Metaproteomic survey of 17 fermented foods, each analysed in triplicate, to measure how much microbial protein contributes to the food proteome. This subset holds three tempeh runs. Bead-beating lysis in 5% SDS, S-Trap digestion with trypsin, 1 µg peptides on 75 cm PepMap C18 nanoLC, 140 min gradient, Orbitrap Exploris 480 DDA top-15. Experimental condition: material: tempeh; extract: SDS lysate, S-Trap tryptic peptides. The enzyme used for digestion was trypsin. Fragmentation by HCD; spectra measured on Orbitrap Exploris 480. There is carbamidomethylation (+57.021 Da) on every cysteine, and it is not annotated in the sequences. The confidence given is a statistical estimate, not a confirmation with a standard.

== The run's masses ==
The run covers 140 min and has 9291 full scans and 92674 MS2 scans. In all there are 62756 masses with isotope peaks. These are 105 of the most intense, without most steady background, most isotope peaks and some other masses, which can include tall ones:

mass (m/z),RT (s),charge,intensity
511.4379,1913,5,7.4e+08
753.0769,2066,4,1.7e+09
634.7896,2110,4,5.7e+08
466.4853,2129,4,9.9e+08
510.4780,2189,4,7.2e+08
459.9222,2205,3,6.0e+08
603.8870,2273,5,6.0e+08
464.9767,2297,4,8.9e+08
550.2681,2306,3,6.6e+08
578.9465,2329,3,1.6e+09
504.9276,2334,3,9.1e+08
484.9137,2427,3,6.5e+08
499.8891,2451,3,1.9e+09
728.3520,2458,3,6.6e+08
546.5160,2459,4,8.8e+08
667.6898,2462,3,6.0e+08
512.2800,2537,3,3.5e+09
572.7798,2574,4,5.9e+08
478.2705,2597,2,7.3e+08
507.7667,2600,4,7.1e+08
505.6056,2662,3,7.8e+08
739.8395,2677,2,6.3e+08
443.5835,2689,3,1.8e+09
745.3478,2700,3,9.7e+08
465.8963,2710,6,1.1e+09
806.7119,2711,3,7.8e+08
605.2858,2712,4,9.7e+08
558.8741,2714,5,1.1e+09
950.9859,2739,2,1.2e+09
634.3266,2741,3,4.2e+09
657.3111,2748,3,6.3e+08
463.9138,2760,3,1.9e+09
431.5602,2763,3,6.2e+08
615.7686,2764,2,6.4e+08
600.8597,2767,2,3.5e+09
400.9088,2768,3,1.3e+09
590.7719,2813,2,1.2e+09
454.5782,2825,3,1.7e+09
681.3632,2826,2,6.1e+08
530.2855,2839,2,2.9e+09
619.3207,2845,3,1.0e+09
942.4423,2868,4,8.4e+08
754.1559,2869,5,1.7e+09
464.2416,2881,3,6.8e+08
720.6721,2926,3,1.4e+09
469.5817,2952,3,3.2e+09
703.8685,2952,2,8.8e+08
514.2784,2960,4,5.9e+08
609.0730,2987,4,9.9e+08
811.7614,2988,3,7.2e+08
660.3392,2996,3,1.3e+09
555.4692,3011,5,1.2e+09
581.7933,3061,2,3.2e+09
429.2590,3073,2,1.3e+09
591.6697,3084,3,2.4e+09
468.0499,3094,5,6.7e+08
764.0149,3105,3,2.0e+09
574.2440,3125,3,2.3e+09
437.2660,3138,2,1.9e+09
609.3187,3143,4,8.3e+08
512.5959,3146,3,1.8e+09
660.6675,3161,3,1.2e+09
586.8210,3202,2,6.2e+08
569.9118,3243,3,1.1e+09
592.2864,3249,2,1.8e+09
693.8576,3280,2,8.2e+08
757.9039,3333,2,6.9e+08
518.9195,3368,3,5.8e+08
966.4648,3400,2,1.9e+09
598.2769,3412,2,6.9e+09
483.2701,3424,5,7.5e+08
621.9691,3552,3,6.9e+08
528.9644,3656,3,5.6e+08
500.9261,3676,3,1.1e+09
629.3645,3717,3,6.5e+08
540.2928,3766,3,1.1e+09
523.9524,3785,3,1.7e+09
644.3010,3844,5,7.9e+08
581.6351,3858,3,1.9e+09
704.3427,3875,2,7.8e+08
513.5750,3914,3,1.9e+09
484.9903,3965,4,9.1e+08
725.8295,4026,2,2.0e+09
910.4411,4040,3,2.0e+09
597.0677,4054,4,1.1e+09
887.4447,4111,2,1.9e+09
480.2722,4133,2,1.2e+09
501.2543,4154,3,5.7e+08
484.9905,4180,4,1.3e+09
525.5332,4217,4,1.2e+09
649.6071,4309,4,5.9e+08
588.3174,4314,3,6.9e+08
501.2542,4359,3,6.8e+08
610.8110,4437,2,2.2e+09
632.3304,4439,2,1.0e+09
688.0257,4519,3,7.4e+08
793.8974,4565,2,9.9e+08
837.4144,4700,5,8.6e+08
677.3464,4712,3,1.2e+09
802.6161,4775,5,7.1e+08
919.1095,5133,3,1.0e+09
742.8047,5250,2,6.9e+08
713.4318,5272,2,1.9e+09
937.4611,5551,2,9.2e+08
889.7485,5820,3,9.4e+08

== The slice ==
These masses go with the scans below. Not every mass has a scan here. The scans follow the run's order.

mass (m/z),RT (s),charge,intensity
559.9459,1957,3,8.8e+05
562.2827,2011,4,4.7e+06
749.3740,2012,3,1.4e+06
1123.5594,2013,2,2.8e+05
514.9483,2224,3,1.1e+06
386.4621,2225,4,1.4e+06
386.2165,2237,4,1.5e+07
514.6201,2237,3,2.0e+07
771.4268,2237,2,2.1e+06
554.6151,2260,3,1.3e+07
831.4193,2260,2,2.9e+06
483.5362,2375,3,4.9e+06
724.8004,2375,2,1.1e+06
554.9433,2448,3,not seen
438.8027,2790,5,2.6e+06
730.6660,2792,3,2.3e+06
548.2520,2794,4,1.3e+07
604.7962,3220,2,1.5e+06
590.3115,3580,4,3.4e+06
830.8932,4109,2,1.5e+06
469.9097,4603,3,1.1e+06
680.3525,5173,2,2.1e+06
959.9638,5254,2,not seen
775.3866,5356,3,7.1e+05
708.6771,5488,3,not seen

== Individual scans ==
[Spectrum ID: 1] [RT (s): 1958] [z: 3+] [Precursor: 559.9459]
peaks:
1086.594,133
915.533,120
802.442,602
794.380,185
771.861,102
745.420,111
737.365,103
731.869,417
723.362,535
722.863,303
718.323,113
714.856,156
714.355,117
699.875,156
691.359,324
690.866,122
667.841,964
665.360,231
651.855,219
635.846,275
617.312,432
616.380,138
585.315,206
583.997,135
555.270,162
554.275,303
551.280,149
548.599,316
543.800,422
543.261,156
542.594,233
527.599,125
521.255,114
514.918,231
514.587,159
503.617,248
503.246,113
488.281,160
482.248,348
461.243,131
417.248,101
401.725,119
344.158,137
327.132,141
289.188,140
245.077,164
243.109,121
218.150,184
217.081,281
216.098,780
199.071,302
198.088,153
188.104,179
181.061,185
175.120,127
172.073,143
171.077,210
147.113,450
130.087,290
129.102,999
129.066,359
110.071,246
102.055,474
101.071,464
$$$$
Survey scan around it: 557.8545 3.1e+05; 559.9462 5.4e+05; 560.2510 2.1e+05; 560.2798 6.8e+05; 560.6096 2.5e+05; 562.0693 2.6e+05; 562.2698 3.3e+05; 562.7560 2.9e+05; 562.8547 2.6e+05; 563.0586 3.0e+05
Fragment annotation: 101.071: imm Q, 102.055: imm E, 129.102: y1-H2O, 130.087: y1-NH3, 147.113: y1, 172.073: int. GN, 188.104: a2, 198.088: b2-H2O, 199.071: b2-NH3, 216.098: b2, 218.150: y2, 243.109: int. NQ, 289.188: y3, 327.132: b3-NH3, 344.158: b3, 401.725: y8++, 417.248: y4, 488.281: y5, 543.800: y11++, 554.275: prec-NH3+++, 585.315: y12-CH4SO++, 616.380: y6, 617.312: y12++, 635.846: y13-CH4SO++, 667.841: y13++, 699.875: y14-CH4SO++, 722.863: y14-H2O++, 723.362: y14-NH3++, 731.869: y14++, 745.420: y7, 802.442: y8, 915.533: y9, 1086.594: y11
Best match: TNQTM[+15.9949]GNIGEKAQAAK
Est. probability: 99%
Other contenders: nothing close

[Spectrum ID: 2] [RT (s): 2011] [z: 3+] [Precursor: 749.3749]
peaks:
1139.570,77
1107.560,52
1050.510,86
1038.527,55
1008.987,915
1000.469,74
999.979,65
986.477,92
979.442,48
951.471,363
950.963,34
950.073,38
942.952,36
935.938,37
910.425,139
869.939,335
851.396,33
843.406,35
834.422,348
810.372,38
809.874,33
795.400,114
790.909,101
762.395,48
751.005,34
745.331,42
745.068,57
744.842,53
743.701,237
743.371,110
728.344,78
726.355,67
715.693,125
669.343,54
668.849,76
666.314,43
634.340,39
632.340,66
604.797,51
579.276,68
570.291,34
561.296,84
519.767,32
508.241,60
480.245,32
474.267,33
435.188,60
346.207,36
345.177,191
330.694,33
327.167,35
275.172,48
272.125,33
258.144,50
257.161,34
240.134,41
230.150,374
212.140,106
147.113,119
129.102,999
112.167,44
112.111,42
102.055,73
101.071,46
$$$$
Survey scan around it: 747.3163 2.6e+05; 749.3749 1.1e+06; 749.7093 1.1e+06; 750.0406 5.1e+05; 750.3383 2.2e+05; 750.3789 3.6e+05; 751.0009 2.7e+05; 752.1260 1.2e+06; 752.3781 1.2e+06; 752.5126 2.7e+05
Fragment annotation: 101.071: imm Q, 129.102: y1-H2O, 147.113: y1, 212.140: b2-H2O, 230.150: b2, 257.161: y2-H2O, 258.144: y2-NH3, 275.172: y2, 327.167: b3-H2O, 345.177: b3, 346.207: y3, 474.267: y5, 480.245: a4, 508.241: b4, 519.767: y10++, 561.296: y6, 570.291: y11++, 579.276: b5, 604.797: b12++, 632.340: y7, 634.340: y12++, 666.314: b6, 668.849: b13++, 715.693: y21+++, 726.355: b14++, 743.371: prec-H2O+++, 743.701: prec-NH3+++, 762.395: y15++, 790.909: y16++, 795.400: y8, 834.422: y17++, 843.406: b16++, 851.396: b9, 869.939: y18++, 910.425: y9, 942.952: y19-NH3++, 950.963: b19++, 951.471: y19++, 979.442: b10, 986.477: b20++, 999.979: y20-H2O++, 1000.469: y20-NH3++, 1008.987: y20++, 1038.527: y10, 1050.510: b21++, 1107.560: b11, 1139.570: y11
Best match: TKDYASGGAQKTKDYASGAAQK
Est. probability: 99%
Other contenders: nothing close

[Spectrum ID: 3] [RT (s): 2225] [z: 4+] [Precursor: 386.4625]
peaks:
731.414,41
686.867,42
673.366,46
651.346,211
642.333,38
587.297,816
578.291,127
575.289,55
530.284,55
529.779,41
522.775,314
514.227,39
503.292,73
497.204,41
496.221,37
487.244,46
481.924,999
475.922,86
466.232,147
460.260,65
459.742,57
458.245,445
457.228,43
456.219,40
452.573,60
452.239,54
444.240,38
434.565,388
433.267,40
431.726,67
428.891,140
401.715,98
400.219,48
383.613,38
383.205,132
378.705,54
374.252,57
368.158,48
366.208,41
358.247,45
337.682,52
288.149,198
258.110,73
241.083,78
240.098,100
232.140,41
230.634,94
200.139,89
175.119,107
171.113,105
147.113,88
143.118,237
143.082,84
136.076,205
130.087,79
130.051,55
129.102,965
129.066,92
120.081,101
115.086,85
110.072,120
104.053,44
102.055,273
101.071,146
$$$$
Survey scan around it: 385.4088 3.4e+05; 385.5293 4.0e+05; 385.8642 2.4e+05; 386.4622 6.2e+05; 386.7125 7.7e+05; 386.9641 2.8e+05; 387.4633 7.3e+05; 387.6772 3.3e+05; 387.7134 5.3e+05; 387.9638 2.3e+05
Fragment annotation: 101.071: imm Q, 102.055: imm E, 115.086: int. AA-CO, 143.082: int. AA, 143.118: a2, 171.113: b2, 175.119: y1, 200.139: int. AK, 230.634: y3++, 240.098: int. EQ-H2O, 258.110: int. EQ, 288.149: y4++, 337.682: y5++, 400.219: int. AAKE, 401.715: y6++, 434.565: y10+++, 457.228: y7-H2O++, 458.245: y11+++, 460.260: y3, 466.232: y7++, 481.924: y12+++, 522.775: y8++, 575.289: y4, 578.291: y9-H2O++, 587.297: y9++, 642.333: y10-H2O++, 651.346: y10++, 686.867: y11++
Best match: VAAKELEQVN[+0.9840]RER
Est. probability: 99%
Other contenders: nothing close

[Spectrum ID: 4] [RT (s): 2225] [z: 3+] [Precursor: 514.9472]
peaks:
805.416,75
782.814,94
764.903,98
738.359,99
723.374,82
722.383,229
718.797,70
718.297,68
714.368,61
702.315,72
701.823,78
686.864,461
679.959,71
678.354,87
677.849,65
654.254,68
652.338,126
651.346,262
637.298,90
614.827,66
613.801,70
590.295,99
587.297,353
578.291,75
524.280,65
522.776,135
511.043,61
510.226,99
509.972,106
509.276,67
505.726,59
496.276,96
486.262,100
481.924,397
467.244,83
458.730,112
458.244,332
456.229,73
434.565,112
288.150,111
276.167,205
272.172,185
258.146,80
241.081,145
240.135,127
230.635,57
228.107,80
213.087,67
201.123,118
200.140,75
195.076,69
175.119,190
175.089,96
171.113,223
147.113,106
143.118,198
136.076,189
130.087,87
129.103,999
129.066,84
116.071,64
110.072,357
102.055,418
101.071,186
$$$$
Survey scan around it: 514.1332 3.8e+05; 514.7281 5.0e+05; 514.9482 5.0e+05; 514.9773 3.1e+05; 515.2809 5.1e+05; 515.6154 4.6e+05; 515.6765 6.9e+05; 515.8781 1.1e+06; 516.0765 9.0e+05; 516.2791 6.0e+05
The same neutral mass as scan 3, at another charge and at about the same time. Shared peaks include scan 3's y4++, y8++, y9++, y10++, y10+++, y11++, y11+++ and y12+++.
Fragment annotation: 101.071: imm Q, 102.055: imm E, 143.118: a2, 171.113: b2, 175.119: y1, 230.635: y3++, 288.150: y4++, 434.565: y10+++, 458.244: y11+++, 481.924: y12+++, 509.276: prec-NH3+++, 522.776: y8++, 578.291: y9-H2O++, 587.297: y9++, 651.346: y10++, 678.354: y11-NH3++, 686.864: y11++, 722.383: y12++
Best match: VAAKELEQVN[+0.9840]RER
Est. probability: 85%
Other contenders: VAAKELEQ[+0.9840]VNRER 10%
These differ only in where the modification sits.

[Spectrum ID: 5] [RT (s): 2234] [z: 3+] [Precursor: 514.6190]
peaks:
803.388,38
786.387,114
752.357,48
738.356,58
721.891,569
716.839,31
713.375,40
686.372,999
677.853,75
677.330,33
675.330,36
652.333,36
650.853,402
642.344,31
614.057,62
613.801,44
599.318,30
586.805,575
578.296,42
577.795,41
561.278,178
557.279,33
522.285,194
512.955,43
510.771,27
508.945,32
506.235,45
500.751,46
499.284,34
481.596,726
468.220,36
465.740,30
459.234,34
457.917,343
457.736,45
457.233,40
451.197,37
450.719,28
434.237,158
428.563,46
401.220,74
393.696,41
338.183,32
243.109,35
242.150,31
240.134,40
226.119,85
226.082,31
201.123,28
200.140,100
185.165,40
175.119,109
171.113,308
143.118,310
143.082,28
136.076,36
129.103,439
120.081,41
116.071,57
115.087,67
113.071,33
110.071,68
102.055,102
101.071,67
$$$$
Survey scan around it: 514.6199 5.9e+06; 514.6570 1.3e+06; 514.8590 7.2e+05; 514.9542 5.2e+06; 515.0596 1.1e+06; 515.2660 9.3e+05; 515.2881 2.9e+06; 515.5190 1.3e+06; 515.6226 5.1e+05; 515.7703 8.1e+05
Compared with scan 4, this peptide measures about 0.98 Da lighter. The peaks in common include scan 4's b2 and y1. Moved by the same mass, divided by the ion's charge: scan 4's y8++ to 522.285, y9++ to 586.805, y10++ to 650.853, y10+++ to 434.237, y11++ to 686.372.
Fragment annotation: 101.071: imm Q, 102.055: imm E, 115.087: int. AA-CO, 143.082: int. AA, 143.118: a2, 171.113: b2, 175.119: y1, 200.140: int. AK, 242.150: b3, 401.220: y6++, 434.237: y10+++, 457.233: y7-NH3++, 457.736: y7-NH3++ isotope, 457.917: y11+++, 465.740: y7++, 481.596: y12+++, 499.284: b5, 508.945: prec-NH3+++, 522.285: y8++, 557.279: y4-NH3, 577.795: y9-H2O++, 578.296: y9-NH3++, 586.805: y9++, 642.344: y10-NH3++, 650.853: y10++, 677.853: y11-NH3++, 686.372: y11++, 713.375: y12-NH3++, 721.891: y12++
Best match: VAAKELEQVNRER
Est. probability: 99%
Other contenders: nothing close

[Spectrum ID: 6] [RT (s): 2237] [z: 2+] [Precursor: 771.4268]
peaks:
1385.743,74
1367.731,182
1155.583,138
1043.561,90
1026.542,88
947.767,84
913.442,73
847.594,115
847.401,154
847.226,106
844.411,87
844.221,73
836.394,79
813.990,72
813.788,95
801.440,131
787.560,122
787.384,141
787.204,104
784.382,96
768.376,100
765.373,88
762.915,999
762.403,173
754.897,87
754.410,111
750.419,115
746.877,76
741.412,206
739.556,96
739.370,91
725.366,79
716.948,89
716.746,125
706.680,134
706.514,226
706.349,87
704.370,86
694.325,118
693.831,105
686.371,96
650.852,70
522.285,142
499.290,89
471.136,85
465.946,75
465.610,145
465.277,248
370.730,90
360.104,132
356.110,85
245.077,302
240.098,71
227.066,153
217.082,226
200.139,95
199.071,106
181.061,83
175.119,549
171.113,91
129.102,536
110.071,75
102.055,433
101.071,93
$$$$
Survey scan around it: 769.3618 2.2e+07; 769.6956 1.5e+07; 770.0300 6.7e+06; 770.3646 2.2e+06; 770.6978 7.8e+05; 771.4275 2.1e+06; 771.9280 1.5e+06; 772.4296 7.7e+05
Same neutral mass as scan 5, at another charge and at about the same time. Shared peaks include scan 5's b2, b5, y1, y8++, y10++ and y11++.
Fragment annotation: 101.071: imm Q, 102.055: imm E, 171.113: b2, 175.119: y1, 499.290: b5, 522.285: y8++, 650.852: y10++, 686.371: y11++, 741.412: b7, 762.915: prec-NH3++, 801.440: y6, 913.442: y7-NH3, 1026.542: y8-NH3, 1043.561: y8, 1155.583: y9-NH3, 1367.731: b12
Best match: VAAKELEQVNRER
Est. probability: 90%
Other contenders: nothing close

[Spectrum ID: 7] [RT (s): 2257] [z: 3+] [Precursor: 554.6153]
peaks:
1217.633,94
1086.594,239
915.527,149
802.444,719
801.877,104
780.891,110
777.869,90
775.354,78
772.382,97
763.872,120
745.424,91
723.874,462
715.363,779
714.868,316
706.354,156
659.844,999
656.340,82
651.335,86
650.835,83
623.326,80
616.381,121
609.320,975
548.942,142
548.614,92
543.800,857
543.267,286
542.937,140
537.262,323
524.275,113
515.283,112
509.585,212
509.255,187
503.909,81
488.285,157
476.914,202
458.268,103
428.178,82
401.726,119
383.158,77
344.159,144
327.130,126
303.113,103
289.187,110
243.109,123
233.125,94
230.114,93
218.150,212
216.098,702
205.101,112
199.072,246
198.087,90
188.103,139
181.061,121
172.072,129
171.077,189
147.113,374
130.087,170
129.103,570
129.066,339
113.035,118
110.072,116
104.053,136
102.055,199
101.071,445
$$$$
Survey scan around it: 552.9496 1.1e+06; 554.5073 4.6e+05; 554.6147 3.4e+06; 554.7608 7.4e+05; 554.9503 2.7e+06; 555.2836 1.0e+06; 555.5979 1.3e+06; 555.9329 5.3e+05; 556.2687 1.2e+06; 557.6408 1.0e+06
Compared with scan 1, the neutral mass is about 15.99 Da lighter. Shared peaks include that scan's y5, y6, y7, y8, y8++, y9, y11 and y11++. Shifted by that mass, divided by the ion's charge: that scan's y12++ to 609.320, y13++ to 659.844, y14++ to 723.874.
Fragment annotation: 101.071: imm Q, 102.055: imm E, 104.053: imm M, 129.103: y1-H2O, 130.087: y1-NH3, 147.113: y1, 172.072: int. GN, 188.103: a2, 198.087: b2-H2O, 199.072: b2-NH3, 216.098: b2, 218.150: y2, 230.114: int. QT, 243.109: int. NQ, 289.187: y3, 303.113: int. MGN, 327.130: b3-NH3, 344.159: b3, 401.726: y8++, 428.178: b4-NH3, 458.268: y9++, 488.285: y5, 543.800: y11++, 548.614: prec-H2O+++, 548.942: prec-NH3+++, 609.320: y12++, 616.381: y6, 650.835: y13-H2O++, 651.335: y13-NH3++, 659.844: y13++, 714.868: y14-H2O++, 715.363: y14-NH3++, 723.874: y14++, 745.424: y7, 772.382: y15-NH3++, 780.891: y15++, 802.444: y8, 915.527: y9, 1086.594: y11, 1217.633: y12
Best match: TNQTMGNIGEKAQAAK
Est. probability: 99%
Other contenders: nothing close

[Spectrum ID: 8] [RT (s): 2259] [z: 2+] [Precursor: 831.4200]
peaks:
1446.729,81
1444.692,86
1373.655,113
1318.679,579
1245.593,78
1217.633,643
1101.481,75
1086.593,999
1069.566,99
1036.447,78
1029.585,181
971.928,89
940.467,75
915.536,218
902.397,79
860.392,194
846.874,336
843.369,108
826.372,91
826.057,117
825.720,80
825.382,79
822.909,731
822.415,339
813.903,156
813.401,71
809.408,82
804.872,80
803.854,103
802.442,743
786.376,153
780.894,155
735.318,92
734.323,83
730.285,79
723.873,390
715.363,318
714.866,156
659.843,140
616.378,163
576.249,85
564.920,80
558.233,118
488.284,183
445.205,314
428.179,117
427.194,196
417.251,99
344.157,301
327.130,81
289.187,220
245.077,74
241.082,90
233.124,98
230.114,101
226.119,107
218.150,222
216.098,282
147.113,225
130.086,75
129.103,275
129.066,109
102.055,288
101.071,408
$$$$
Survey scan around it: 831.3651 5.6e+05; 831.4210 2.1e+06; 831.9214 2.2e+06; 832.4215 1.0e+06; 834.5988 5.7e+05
Same neutral mass as scan 7, at another charge and at about the same time. Shared peaks include that scan's y6, y8, y9, y11, y12, y13++, y14++ and y15++.
Fragment annotation: 101.071: imm Q, 102.055: imm E, 129.103: y1-H2O, 130.086: y1-NH3, 147.113: y1, 216.098: b2, 218.150: y2, 230.114: int. QT, 289.187: y3, 327.130: b3-NH3, 344.157: b3, 417.251: y4, 427.194: b4-H2O, 428.179: b4-NH3, 445.205: b4, 488.284: y5, 558.233: b5-H2O, 576.249: b5, 616.378: y6, 659.843: y13++, 714.866: y14-H2O++, 715.363: y14-NH3++, 723.873: y14++, 730.285: b7-NH3, 780.894: y15++, 802.442: y8, 822.415: prec-H2O++, 822.909: prec-NH3++, 843.369: b8-NH3, 860.392: b8, 915.536: y9, 1069.566: y11-NH3, 1086.593: y11, 1217.633: y12, 1245.593: b12, 1318.679: y13, 1373.655: b13, 1444.692: b14, 1446.729: y14
Best match: TNQTMGNIGEKAQAAK
Est. probability: 99%
Other contenders: nothing close

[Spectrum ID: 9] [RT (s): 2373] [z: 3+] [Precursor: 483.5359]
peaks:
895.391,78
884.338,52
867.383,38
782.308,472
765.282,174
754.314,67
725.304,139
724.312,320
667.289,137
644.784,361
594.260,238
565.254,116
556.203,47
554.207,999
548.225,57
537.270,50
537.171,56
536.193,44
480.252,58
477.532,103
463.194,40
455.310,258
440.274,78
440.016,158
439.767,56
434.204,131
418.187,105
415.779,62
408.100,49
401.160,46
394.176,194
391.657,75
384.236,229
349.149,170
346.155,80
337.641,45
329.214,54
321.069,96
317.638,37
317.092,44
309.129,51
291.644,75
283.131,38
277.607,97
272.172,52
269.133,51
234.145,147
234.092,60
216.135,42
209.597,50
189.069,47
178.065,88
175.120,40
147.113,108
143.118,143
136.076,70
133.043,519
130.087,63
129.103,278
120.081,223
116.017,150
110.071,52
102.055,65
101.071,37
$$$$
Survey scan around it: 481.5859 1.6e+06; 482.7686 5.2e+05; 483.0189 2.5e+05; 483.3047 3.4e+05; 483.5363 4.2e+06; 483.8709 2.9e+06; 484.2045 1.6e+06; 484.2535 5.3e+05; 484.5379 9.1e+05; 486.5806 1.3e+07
Fragment annotation: 120.081: imm F, 129.103: y1-H2O, 130.087: y1-NH3, 133.043: a1, 147.113: y1, 209.597: b3++, 216.135: y2-H2O, 234.092: a2, 234.145: y2, 277.607: y4++, 283.131: b4++, 321.069: int. CC, 391.657: b6++, 394.176: y3, 401.160: b3-NH3, 408.100: int. CCS, 418.187: b3, 477.532: prec-H2O+++, 536.193: y4-H2O, 548.225: b4-NH3, 554.207: y4, 565.254: b4, 594.260: y9++, 644.784: y10++, 667.289: y5, 724.312: y6, 754.314: a6, 765.282: b6-NH3, 782.308: b6, 884.338: y7, 895.391: b7
Best match: CTRFCGICCSK
Est. probability: 99%
Other contenders: nothing close

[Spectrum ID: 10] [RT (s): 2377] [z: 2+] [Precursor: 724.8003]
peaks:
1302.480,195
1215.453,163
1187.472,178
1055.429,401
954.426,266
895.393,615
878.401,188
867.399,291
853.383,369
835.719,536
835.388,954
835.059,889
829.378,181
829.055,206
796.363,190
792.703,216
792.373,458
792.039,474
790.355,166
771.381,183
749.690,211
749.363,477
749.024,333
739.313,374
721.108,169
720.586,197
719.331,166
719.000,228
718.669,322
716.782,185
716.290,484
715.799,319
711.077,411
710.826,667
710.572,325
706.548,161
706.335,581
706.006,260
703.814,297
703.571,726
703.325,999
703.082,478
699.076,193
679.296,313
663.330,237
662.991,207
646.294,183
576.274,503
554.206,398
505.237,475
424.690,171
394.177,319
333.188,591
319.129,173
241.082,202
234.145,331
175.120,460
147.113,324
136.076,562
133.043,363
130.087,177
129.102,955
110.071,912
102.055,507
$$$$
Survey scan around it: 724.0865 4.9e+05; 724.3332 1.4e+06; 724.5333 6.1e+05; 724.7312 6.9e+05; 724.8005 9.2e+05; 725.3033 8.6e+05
The same neutral mass as scan 9, at another charge and at about the same time. The peaks in common include that scan's b7, y1, y2, y3 and y4.
Fragment annotation: 129.102: y1-H2O, 130.087: y1-NH3, 133.043: a1, 147.113: y1, 234.145: y2, 394.177: y3, 554.206: y4, 715.799: prec-H2O++, 716.290: prec-NH3++, 867.399: a7, 895.393: b7, 1055.429: b8, 1215.453: b9, 1302.480: b10
Best match: CTRFCGICCSK
Est. probability: 90%
Other contenders: nothing close

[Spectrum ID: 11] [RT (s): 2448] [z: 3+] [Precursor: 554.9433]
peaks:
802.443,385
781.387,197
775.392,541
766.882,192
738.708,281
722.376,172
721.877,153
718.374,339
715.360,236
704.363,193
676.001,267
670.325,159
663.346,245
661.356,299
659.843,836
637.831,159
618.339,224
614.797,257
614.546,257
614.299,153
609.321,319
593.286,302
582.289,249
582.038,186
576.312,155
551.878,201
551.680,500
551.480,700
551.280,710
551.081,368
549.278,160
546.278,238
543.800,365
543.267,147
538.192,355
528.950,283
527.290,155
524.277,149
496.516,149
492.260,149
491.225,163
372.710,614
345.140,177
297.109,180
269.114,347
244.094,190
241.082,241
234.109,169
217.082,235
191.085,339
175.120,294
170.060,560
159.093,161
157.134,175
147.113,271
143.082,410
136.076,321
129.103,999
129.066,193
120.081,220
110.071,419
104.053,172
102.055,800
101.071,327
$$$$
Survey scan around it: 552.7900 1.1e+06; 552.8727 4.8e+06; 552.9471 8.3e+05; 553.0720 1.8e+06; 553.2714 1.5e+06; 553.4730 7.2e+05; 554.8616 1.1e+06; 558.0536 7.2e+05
Compared with scan 8, this peptide measures about 0.98 Da heavier. Recurring here: scan 8's y1, y8 and y13++. Moved by the same mass, divided by the ion's charge: scan 8's b2 to 217.082, b3 to 345.140, y15++ to 781.387.
Fragment annotation: 101.071: imm Q, 102.055: imm E, 104.053: imm M, 129.103: y1-H2O, 147.113: y1, 217.082: b2, 345.140: b3, 543.800: y11++, 609.321: y12++, 659.843: y13++, 715.360: y14-NH3++, 781.387: y15++, 802.443: y8
Best match: TN[+0.9840]QTMGNIGEKAQAAK
Est. probability: 90%
Other contenders: nothing close

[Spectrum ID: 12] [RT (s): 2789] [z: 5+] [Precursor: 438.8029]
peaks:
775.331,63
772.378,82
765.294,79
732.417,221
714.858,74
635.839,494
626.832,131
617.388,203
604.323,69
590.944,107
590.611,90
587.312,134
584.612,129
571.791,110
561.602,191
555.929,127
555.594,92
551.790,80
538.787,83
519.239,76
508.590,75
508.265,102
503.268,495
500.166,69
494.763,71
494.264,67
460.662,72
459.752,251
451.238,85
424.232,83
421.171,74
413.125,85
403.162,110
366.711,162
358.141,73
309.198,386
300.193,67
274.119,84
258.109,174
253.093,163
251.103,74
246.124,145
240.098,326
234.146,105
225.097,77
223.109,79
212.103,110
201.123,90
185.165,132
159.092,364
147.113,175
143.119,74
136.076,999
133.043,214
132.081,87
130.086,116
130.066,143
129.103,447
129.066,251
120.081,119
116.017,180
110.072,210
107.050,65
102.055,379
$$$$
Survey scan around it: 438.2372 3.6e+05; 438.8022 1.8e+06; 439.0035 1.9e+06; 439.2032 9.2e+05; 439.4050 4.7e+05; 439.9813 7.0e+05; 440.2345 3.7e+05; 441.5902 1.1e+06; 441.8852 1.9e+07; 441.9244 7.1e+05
Fragment annotation: 102.055: a1, 110.072: imm H, 129.103: y1-H2O, 130.086: y1-NH3, 133.043: imm C(cam), 136.076: imm Y, 147.113: y1, 159.092: imm W, 223.109: int. YS-CO, 225.097: int. DH-CO, 240.098: b2-H2O, 246.124: int. SW-CO, 251.103: int. YS, 253.093: int. DH, 258.109: b2, 274.119: int. SW, 309.198: y4++, 366.711: y5++, 403.162: b3-H2O, 413.125: int. CDH, 421.171: b3, 424.232: y10+++, 451.238: y6-NH3++, 459.752: y6++, 460.662: b7++, 494.264: y7-H2O++, 494.763: y7-H2O++ isotope, 503.268: y7++, 538.787: y8++, 561.602: y13+++, 587.312: y9++, 590.611: y14+++, 590.944: y14+++ isotope, 617.388: y4, 626.832: y10-H2O++, 635.839: y10++, 732.417: y5
Best match: EQYSCDHPPASWDWRKK
Est. probability: 99%
Other contenders: nothing close

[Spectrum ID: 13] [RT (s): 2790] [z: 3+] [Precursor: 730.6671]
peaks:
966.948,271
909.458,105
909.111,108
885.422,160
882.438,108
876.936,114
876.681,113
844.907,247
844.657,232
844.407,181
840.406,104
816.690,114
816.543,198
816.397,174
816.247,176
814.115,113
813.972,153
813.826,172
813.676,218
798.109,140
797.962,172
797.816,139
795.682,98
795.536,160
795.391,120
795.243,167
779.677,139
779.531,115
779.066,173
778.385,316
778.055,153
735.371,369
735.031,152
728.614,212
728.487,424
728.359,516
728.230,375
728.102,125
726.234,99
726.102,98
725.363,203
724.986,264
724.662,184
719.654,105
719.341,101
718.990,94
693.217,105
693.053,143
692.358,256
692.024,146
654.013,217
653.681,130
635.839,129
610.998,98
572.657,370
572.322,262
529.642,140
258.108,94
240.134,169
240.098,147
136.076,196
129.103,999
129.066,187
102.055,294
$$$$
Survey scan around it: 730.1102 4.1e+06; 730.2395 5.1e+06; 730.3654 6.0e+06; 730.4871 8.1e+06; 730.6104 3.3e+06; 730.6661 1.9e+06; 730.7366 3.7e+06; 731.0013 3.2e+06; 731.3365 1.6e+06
Fragment annotation: 102.055: a1, 129.103: y1-H2O, 136.076: imm Y, 240.098: b2-H2O, 258.108: b2, 635.839: y10++, 724.662: prec-H2O+++, 724.986: prec-NH3+++, 885.422: y14++, 966.948: y15++
Best match: EQYSCDHPPASWDWRKK
Est. probability: 60%
Other contenders: another sequence or form 40%

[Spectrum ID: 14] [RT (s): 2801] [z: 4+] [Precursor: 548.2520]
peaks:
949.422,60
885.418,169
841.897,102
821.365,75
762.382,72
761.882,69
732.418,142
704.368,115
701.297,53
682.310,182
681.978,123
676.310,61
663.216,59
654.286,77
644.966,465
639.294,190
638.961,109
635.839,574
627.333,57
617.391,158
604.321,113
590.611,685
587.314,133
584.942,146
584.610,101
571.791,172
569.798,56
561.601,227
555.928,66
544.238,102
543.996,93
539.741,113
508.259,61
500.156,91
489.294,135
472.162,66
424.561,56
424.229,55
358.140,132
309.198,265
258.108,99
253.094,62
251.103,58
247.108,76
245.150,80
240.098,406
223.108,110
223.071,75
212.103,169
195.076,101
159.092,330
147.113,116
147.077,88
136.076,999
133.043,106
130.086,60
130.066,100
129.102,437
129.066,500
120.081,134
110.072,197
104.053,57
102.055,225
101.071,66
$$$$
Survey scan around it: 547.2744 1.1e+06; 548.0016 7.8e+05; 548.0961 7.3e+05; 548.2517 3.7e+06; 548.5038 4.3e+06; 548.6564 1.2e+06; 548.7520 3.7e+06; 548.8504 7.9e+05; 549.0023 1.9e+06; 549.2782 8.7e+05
Same neutral mass as scan 12, in a different charge state and at about the same time. The peaks in common include scan 12's y4, y4++, y5, y9++, y10++, y10+++, y13+++ and y14+++.
Fragment annotation: 101.071: imm Q, 102.055: a1, 110.072: imm H, 129.102: y1-H2O, 130.086: y1-NH3, 133.043: imm C(cam), 136.076: imm Y, 147.113: y1, 159.092: imm W, 223.108: int. YS-CO, 240.098: b2-H2O, 251.103: int. YS, 253.094: int. DH, 258.108: b2, 309.198: y4++, 424.229: y10+++, 424.561: y10+++ isotope, 500.156: int. SCDH, 508.259: y12+++, 543.996: prec-NH3++++, 561.601: y13+++, 587.314: y9++, 590.611: y14+++, 617.391: y4, 635.839: y10++, 644.966: y15+++, 654.286: int. PPASWD, 704.368: y11++, 732.418: y5, 761.882: y12++, 762.382: y12++ isotope, 841.897: y13++, 885.418: y14++
Best match: EQYSCDHPPASWDWRKK
Est. probability: 99%
Other contenders: nothing close

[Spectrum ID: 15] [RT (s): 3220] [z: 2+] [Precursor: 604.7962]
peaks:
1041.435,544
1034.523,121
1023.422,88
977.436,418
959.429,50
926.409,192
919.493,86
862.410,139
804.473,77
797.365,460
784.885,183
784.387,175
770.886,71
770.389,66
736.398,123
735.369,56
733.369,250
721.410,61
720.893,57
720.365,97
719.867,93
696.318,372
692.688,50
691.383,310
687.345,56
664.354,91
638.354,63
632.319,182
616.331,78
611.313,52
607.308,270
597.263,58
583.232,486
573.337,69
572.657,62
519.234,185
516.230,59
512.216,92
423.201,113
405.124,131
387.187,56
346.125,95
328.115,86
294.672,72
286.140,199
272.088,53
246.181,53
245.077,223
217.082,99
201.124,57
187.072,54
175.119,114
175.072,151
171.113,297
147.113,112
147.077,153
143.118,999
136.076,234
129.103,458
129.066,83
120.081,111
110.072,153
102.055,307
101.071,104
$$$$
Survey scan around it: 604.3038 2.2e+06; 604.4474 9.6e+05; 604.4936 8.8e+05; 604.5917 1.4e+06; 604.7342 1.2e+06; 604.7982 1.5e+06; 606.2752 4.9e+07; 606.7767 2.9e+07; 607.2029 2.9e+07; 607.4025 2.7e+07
Fragment annotation: 129.103: y1-H2O, 147.077: a2, 147.113: y1, 175.072: b2, 246.181: y2, 272.088: b3-H2O, 405.124: b4, 691.383: y6, 804.473: y7, 919.493: y8, 1034.523: y9
Best match: SSDDISCVVVK
Est. probability: 90%
Other contenders: nothing close

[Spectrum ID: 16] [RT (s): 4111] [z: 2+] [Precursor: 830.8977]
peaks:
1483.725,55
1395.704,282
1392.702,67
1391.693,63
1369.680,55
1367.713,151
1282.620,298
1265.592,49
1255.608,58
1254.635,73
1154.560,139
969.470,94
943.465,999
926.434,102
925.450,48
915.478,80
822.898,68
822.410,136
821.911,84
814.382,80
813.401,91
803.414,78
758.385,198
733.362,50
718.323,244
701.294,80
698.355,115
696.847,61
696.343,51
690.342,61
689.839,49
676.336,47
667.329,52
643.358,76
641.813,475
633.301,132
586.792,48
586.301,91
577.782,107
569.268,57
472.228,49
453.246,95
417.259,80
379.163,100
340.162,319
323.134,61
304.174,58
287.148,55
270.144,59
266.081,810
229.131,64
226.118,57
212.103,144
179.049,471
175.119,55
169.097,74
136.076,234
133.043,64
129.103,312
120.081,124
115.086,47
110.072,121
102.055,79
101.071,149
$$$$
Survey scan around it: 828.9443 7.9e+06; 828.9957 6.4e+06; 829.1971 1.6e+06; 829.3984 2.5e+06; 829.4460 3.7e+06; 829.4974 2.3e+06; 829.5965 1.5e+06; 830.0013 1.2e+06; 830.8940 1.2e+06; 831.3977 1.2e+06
Fragment annotation: 101.071: imm Q, 102.055: imm E, 120.081: imm F, 133.043: imm C(cam), 179.049: y1, 212.103: int. NP, 266.081: y2, 287.148: b2-NH3, 304.174: b2, 340.162: int. PNQ, 379.163: y3, 417.259: b3, 453.246: int. PNQI, 569.268: b10-NH3++, 577.782: b10++, 633.301: b11-NH3++, 641.813: b11++, 643.358: b5, 689.839: b12-NH3++, 690.342: b12-NH3++ isotope, 698.355: b12++, 701.294: y6-NH3, 718.323: y6, 733.362: b13-NH3++, 758.385: b6, 925.450: b8-H2O, 926.434: b8-NH3, 943.465: b8, 1154.560: b10, 1265.592: b11-NH3, 1282.620: b11, 1367.713: a12, 1395.704: b12
Best match: FRLPEDANPNQISC
Est. probability: 99%
Other contenders: nothing close

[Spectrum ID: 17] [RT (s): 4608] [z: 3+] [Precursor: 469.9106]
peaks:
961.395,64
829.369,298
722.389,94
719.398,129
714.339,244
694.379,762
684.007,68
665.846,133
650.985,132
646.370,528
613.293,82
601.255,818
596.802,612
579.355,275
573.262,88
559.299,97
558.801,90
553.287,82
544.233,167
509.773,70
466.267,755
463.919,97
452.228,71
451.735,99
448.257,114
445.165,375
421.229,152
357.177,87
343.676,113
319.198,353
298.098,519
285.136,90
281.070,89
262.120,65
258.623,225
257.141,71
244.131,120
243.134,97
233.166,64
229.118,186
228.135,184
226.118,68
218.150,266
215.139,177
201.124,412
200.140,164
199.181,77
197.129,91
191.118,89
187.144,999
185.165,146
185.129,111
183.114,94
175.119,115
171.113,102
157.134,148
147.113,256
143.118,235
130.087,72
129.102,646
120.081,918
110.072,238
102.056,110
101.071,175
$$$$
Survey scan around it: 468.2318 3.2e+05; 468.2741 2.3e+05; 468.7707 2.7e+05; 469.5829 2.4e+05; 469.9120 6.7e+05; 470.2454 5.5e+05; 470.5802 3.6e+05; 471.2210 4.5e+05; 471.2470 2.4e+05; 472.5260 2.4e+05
Fragment annotation: 110.072: imm H, 120.081: imm F, 129.102: y1-H2O, 130.087: y1-NH3, 143.118: int. GI-CO, 147.113: y1, 171.113: int. GI, 200.140: y2-H2O, 201.124: y2-NH3, 218.150: y2, 229.118: int. ID, 257.141: int. HF-CO, 285.136: int. HF, 298.098: b2, 319.198: y3, 445.165: b3, 448.257: y4-H2O, 466.267: y4, 544.233: b4, 573.262: a5, 579.355: y5, 601.255: b5, 694.379: y6, 714.339: b6, 829.369: b7
Best match: CHFVGIDIFTAK
Est. probability: 99%
Other contenders: nothing close

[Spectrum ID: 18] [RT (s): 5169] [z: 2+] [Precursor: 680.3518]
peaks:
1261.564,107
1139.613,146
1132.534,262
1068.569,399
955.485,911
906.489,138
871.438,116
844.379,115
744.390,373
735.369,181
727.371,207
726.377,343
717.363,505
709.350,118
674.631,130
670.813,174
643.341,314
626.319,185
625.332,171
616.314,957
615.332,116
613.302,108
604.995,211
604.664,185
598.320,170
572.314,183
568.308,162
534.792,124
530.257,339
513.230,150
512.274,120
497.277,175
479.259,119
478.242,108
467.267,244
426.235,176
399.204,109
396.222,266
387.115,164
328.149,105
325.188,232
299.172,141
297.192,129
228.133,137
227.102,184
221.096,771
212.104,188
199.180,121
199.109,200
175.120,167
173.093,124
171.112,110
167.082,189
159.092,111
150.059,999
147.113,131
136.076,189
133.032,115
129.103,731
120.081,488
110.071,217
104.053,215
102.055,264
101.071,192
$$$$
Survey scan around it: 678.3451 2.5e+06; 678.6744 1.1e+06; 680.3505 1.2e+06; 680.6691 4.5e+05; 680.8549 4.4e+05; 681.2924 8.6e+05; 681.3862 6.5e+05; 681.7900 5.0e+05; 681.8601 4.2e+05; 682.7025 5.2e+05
Fragment annotation: 104.053: imm M, 150.059: y1, 171.112: int. GL, 173.093: b2, 199.109: int. TP, 212.104: b3-H2O, 221.096: y2, 228.133: int. GGL, 299.172: int. GGLA, 325.188: int. PGGL, 396.222: int. PGGLA, 513.230: b6-NH3, 530.257: b6, 616.314: y7, 625.332: b7-H2O, 626.319: b7-NH3, 643.341: b7, 717.363: y8, 726.377: b8-H2O, 744.390: b8, 955.485: b11, 1068.569: b12, 1139.613: b13
Best match: ATGSNVITPGGLAAM
Est. probability: 99%
Other contenders: nothing close

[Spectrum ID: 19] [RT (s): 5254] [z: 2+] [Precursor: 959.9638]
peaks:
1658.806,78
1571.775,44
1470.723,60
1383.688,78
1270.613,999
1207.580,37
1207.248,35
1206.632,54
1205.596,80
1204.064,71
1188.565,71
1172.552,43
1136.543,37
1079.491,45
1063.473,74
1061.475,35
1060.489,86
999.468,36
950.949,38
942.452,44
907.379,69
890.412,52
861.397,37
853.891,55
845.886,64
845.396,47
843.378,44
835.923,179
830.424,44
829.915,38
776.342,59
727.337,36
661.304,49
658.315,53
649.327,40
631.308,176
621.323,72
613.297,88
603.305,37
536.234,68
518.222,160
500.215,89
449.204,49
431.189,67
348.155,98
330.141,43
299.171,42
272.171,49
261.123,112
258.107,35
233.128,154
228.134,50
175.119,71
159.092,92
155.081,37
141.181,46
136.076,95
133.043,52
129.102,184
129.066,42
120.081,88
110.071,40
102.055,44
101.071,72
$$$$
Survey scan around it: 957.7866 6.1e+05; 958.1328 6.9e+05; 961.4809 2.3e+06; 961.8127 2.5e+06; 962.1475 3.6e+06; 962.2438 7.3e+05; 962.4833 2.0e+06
Fragment annotation: 102.055: imm E, 120.081: imm F, 129.102: y1-H2O, 133.043: imm C(cam), 136.076: imm Y, 228.134: int. IN, 233.128: a2, 261.123: b2, 330.141: b3-H2O, 348.155: b3, 431.189: b4-H2O, 449.204: b4, 500.215: int. PICE, 518.222: b5-H2O, 536.234: b5, 613.297: int. PICEI, 621.323: a6, 631.308: b6-H2O, 649.327: b6, 658.315: y5, 829.915: y14++, 830.424: y14++ isotope, 950.949: prec-H2O++, 1060.489: y8, 1270.613: y10, 1383.688: y11, 1470.723: y12, 1571.775: y13, 1658.806: y14
Best match: PYSTSIPICEINYSFK
Est. probability: 90%
Other contenders: nothing close

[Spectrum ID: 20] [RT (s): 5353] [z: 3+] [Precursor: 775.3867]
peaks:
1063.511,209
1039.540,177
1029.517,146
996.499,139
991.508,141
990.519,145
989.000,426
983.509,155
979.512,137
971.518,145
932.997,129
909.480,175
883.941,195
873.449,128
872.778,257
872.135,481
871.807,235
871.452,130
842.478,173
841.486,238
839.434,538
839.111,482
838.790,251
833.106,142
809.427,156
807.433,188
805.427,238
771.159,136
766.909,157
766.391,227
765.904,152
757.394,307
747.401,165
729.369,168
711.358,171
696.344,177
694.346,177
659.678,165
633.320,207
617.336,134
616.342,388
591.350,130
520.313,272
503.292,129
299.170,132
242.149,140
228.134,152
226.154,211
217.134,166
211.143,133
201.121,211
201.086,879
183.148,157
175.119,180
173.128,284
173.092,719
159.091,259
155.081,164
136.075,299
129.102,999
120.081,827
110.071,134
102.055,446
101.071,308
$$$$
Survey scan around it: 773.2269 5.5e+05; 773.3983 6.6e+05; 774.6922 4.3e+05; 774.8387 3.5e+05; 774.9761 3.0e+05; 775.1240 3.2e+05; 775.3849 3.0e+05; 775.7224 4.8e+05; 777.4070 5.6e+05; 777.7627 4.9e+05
Fragment annotation: 102.055: imm E, 120.081: imm F, 129.102: y1-H2O, 136.075: imm Y, 173.092: a2, 201.086: b2, 503.292: y4-NH3, 520.313: y4, 591.350: y5, 873.449: y8-H2O, 883.941: y16++, 989.000: y18++, 1063.511: y10
Best match: AEFPIFDKVDVN[+0.9840]GDNAAPLYK
Est. probability: 75%
Other contenders: AEFPIFDKVDVNGDN[+0.9840]AAPLYK 10%; another sequence or form 15%
These differ only in where the modification sits.

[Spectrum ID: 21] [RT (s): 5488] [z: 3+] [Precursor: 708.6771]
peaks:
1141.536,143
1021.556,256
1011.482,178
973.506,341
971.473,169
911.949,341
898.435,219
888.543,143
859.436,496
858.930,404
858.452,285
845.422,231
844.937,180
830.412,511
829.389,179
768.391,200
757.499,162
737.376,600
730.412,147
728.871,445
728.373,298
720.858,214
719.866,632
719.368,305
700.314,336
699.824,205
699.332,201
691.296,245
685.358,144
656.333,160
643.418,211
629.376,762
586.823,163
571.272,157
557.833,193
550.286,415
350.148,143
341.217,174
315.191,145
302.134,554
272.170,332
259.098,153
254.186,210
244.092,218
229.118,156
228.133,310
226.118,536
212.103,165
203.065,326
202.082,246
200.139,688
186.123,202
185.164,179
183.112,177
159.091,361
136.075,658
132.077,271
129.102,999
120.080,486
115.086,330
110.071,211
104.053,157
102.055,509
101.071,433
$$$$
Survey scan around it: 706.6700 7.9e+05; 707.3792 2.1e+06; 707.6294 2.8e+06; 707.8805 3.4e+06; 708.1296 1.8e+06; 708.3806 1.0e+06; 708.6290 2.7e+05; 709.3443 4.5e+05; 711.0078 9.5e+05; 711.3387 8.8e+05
Fragment annotation: 101.071: imm Q, 120.080: imm F, 136.075: imm Y, 159.091: imm W, 203.065: b2, 272.170: y2, 302.134: b3, 315.191: y5++, 586.823: y10++, 629.376: y5, 728.373: y12-H2O++, 728.871: y12-H2O++ isotope, 737.376: y12++, 830.412: y13++, 911.949: y14++, 973.506: y8
Best match: SDVYWWDAKDQTPLFPR
Est. probability: 99%
Other contenders: nothing close

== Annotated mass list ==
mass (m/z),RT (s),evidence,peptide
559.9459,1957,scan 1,TNQTM[+15.9949]GNIGEKAQAAK
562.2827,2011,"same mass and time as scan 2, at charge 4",TKDYASGGAQKTKDYASGAAQK
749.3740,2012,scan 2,TKDYASGGAQKTKDYASGAAQK
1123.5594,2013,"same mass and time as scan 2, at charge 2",TKDYASGGAQKTKDYASGAAQK
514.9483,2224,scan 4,VAAKELEQVN[+0.9840]RER (site uncertain)
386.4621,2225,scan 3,VAAKELEQVN[+0.9840]RER
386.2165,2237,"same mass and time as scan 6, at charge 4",VAAKELEQVNRER
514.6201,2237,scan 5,VAAKELEQVNRER
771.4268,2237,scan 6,VAAKELEQVNRER
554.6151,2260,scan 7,TNQTMGNIGEKAQAAK
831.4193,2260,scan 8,TNQTMGNIGEKAQAAK
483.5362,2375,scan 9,CTRFCGICCSK
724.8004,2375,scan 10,CTRFCGICCSK
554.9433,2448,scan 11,TN[+0.9840]QTMGNIGEKAQAAK
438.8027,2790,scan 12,EQYSCDHPPASWDWRKK
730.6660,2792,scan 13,EQYSCDHPPASWDWRKK (uncertain)
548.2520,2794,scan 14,EQYSCDHPPASWDWRKK
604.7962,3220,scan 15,SSDDISCVVVK
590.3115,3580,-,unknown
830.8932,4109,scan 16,FRLPEDANPNQISC
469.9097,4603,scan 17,CHFVGIDIFTAK
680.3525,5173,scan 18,ATGSNVITPGGLAAM
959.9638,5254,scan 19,PYSTSIPICEINYSFK
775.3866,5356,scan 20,AEFPIFDKVDVN[+0.9840]GDNAAPLYK (uncertain)
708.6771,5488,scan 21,SDVYWWDAKDQTPLFPR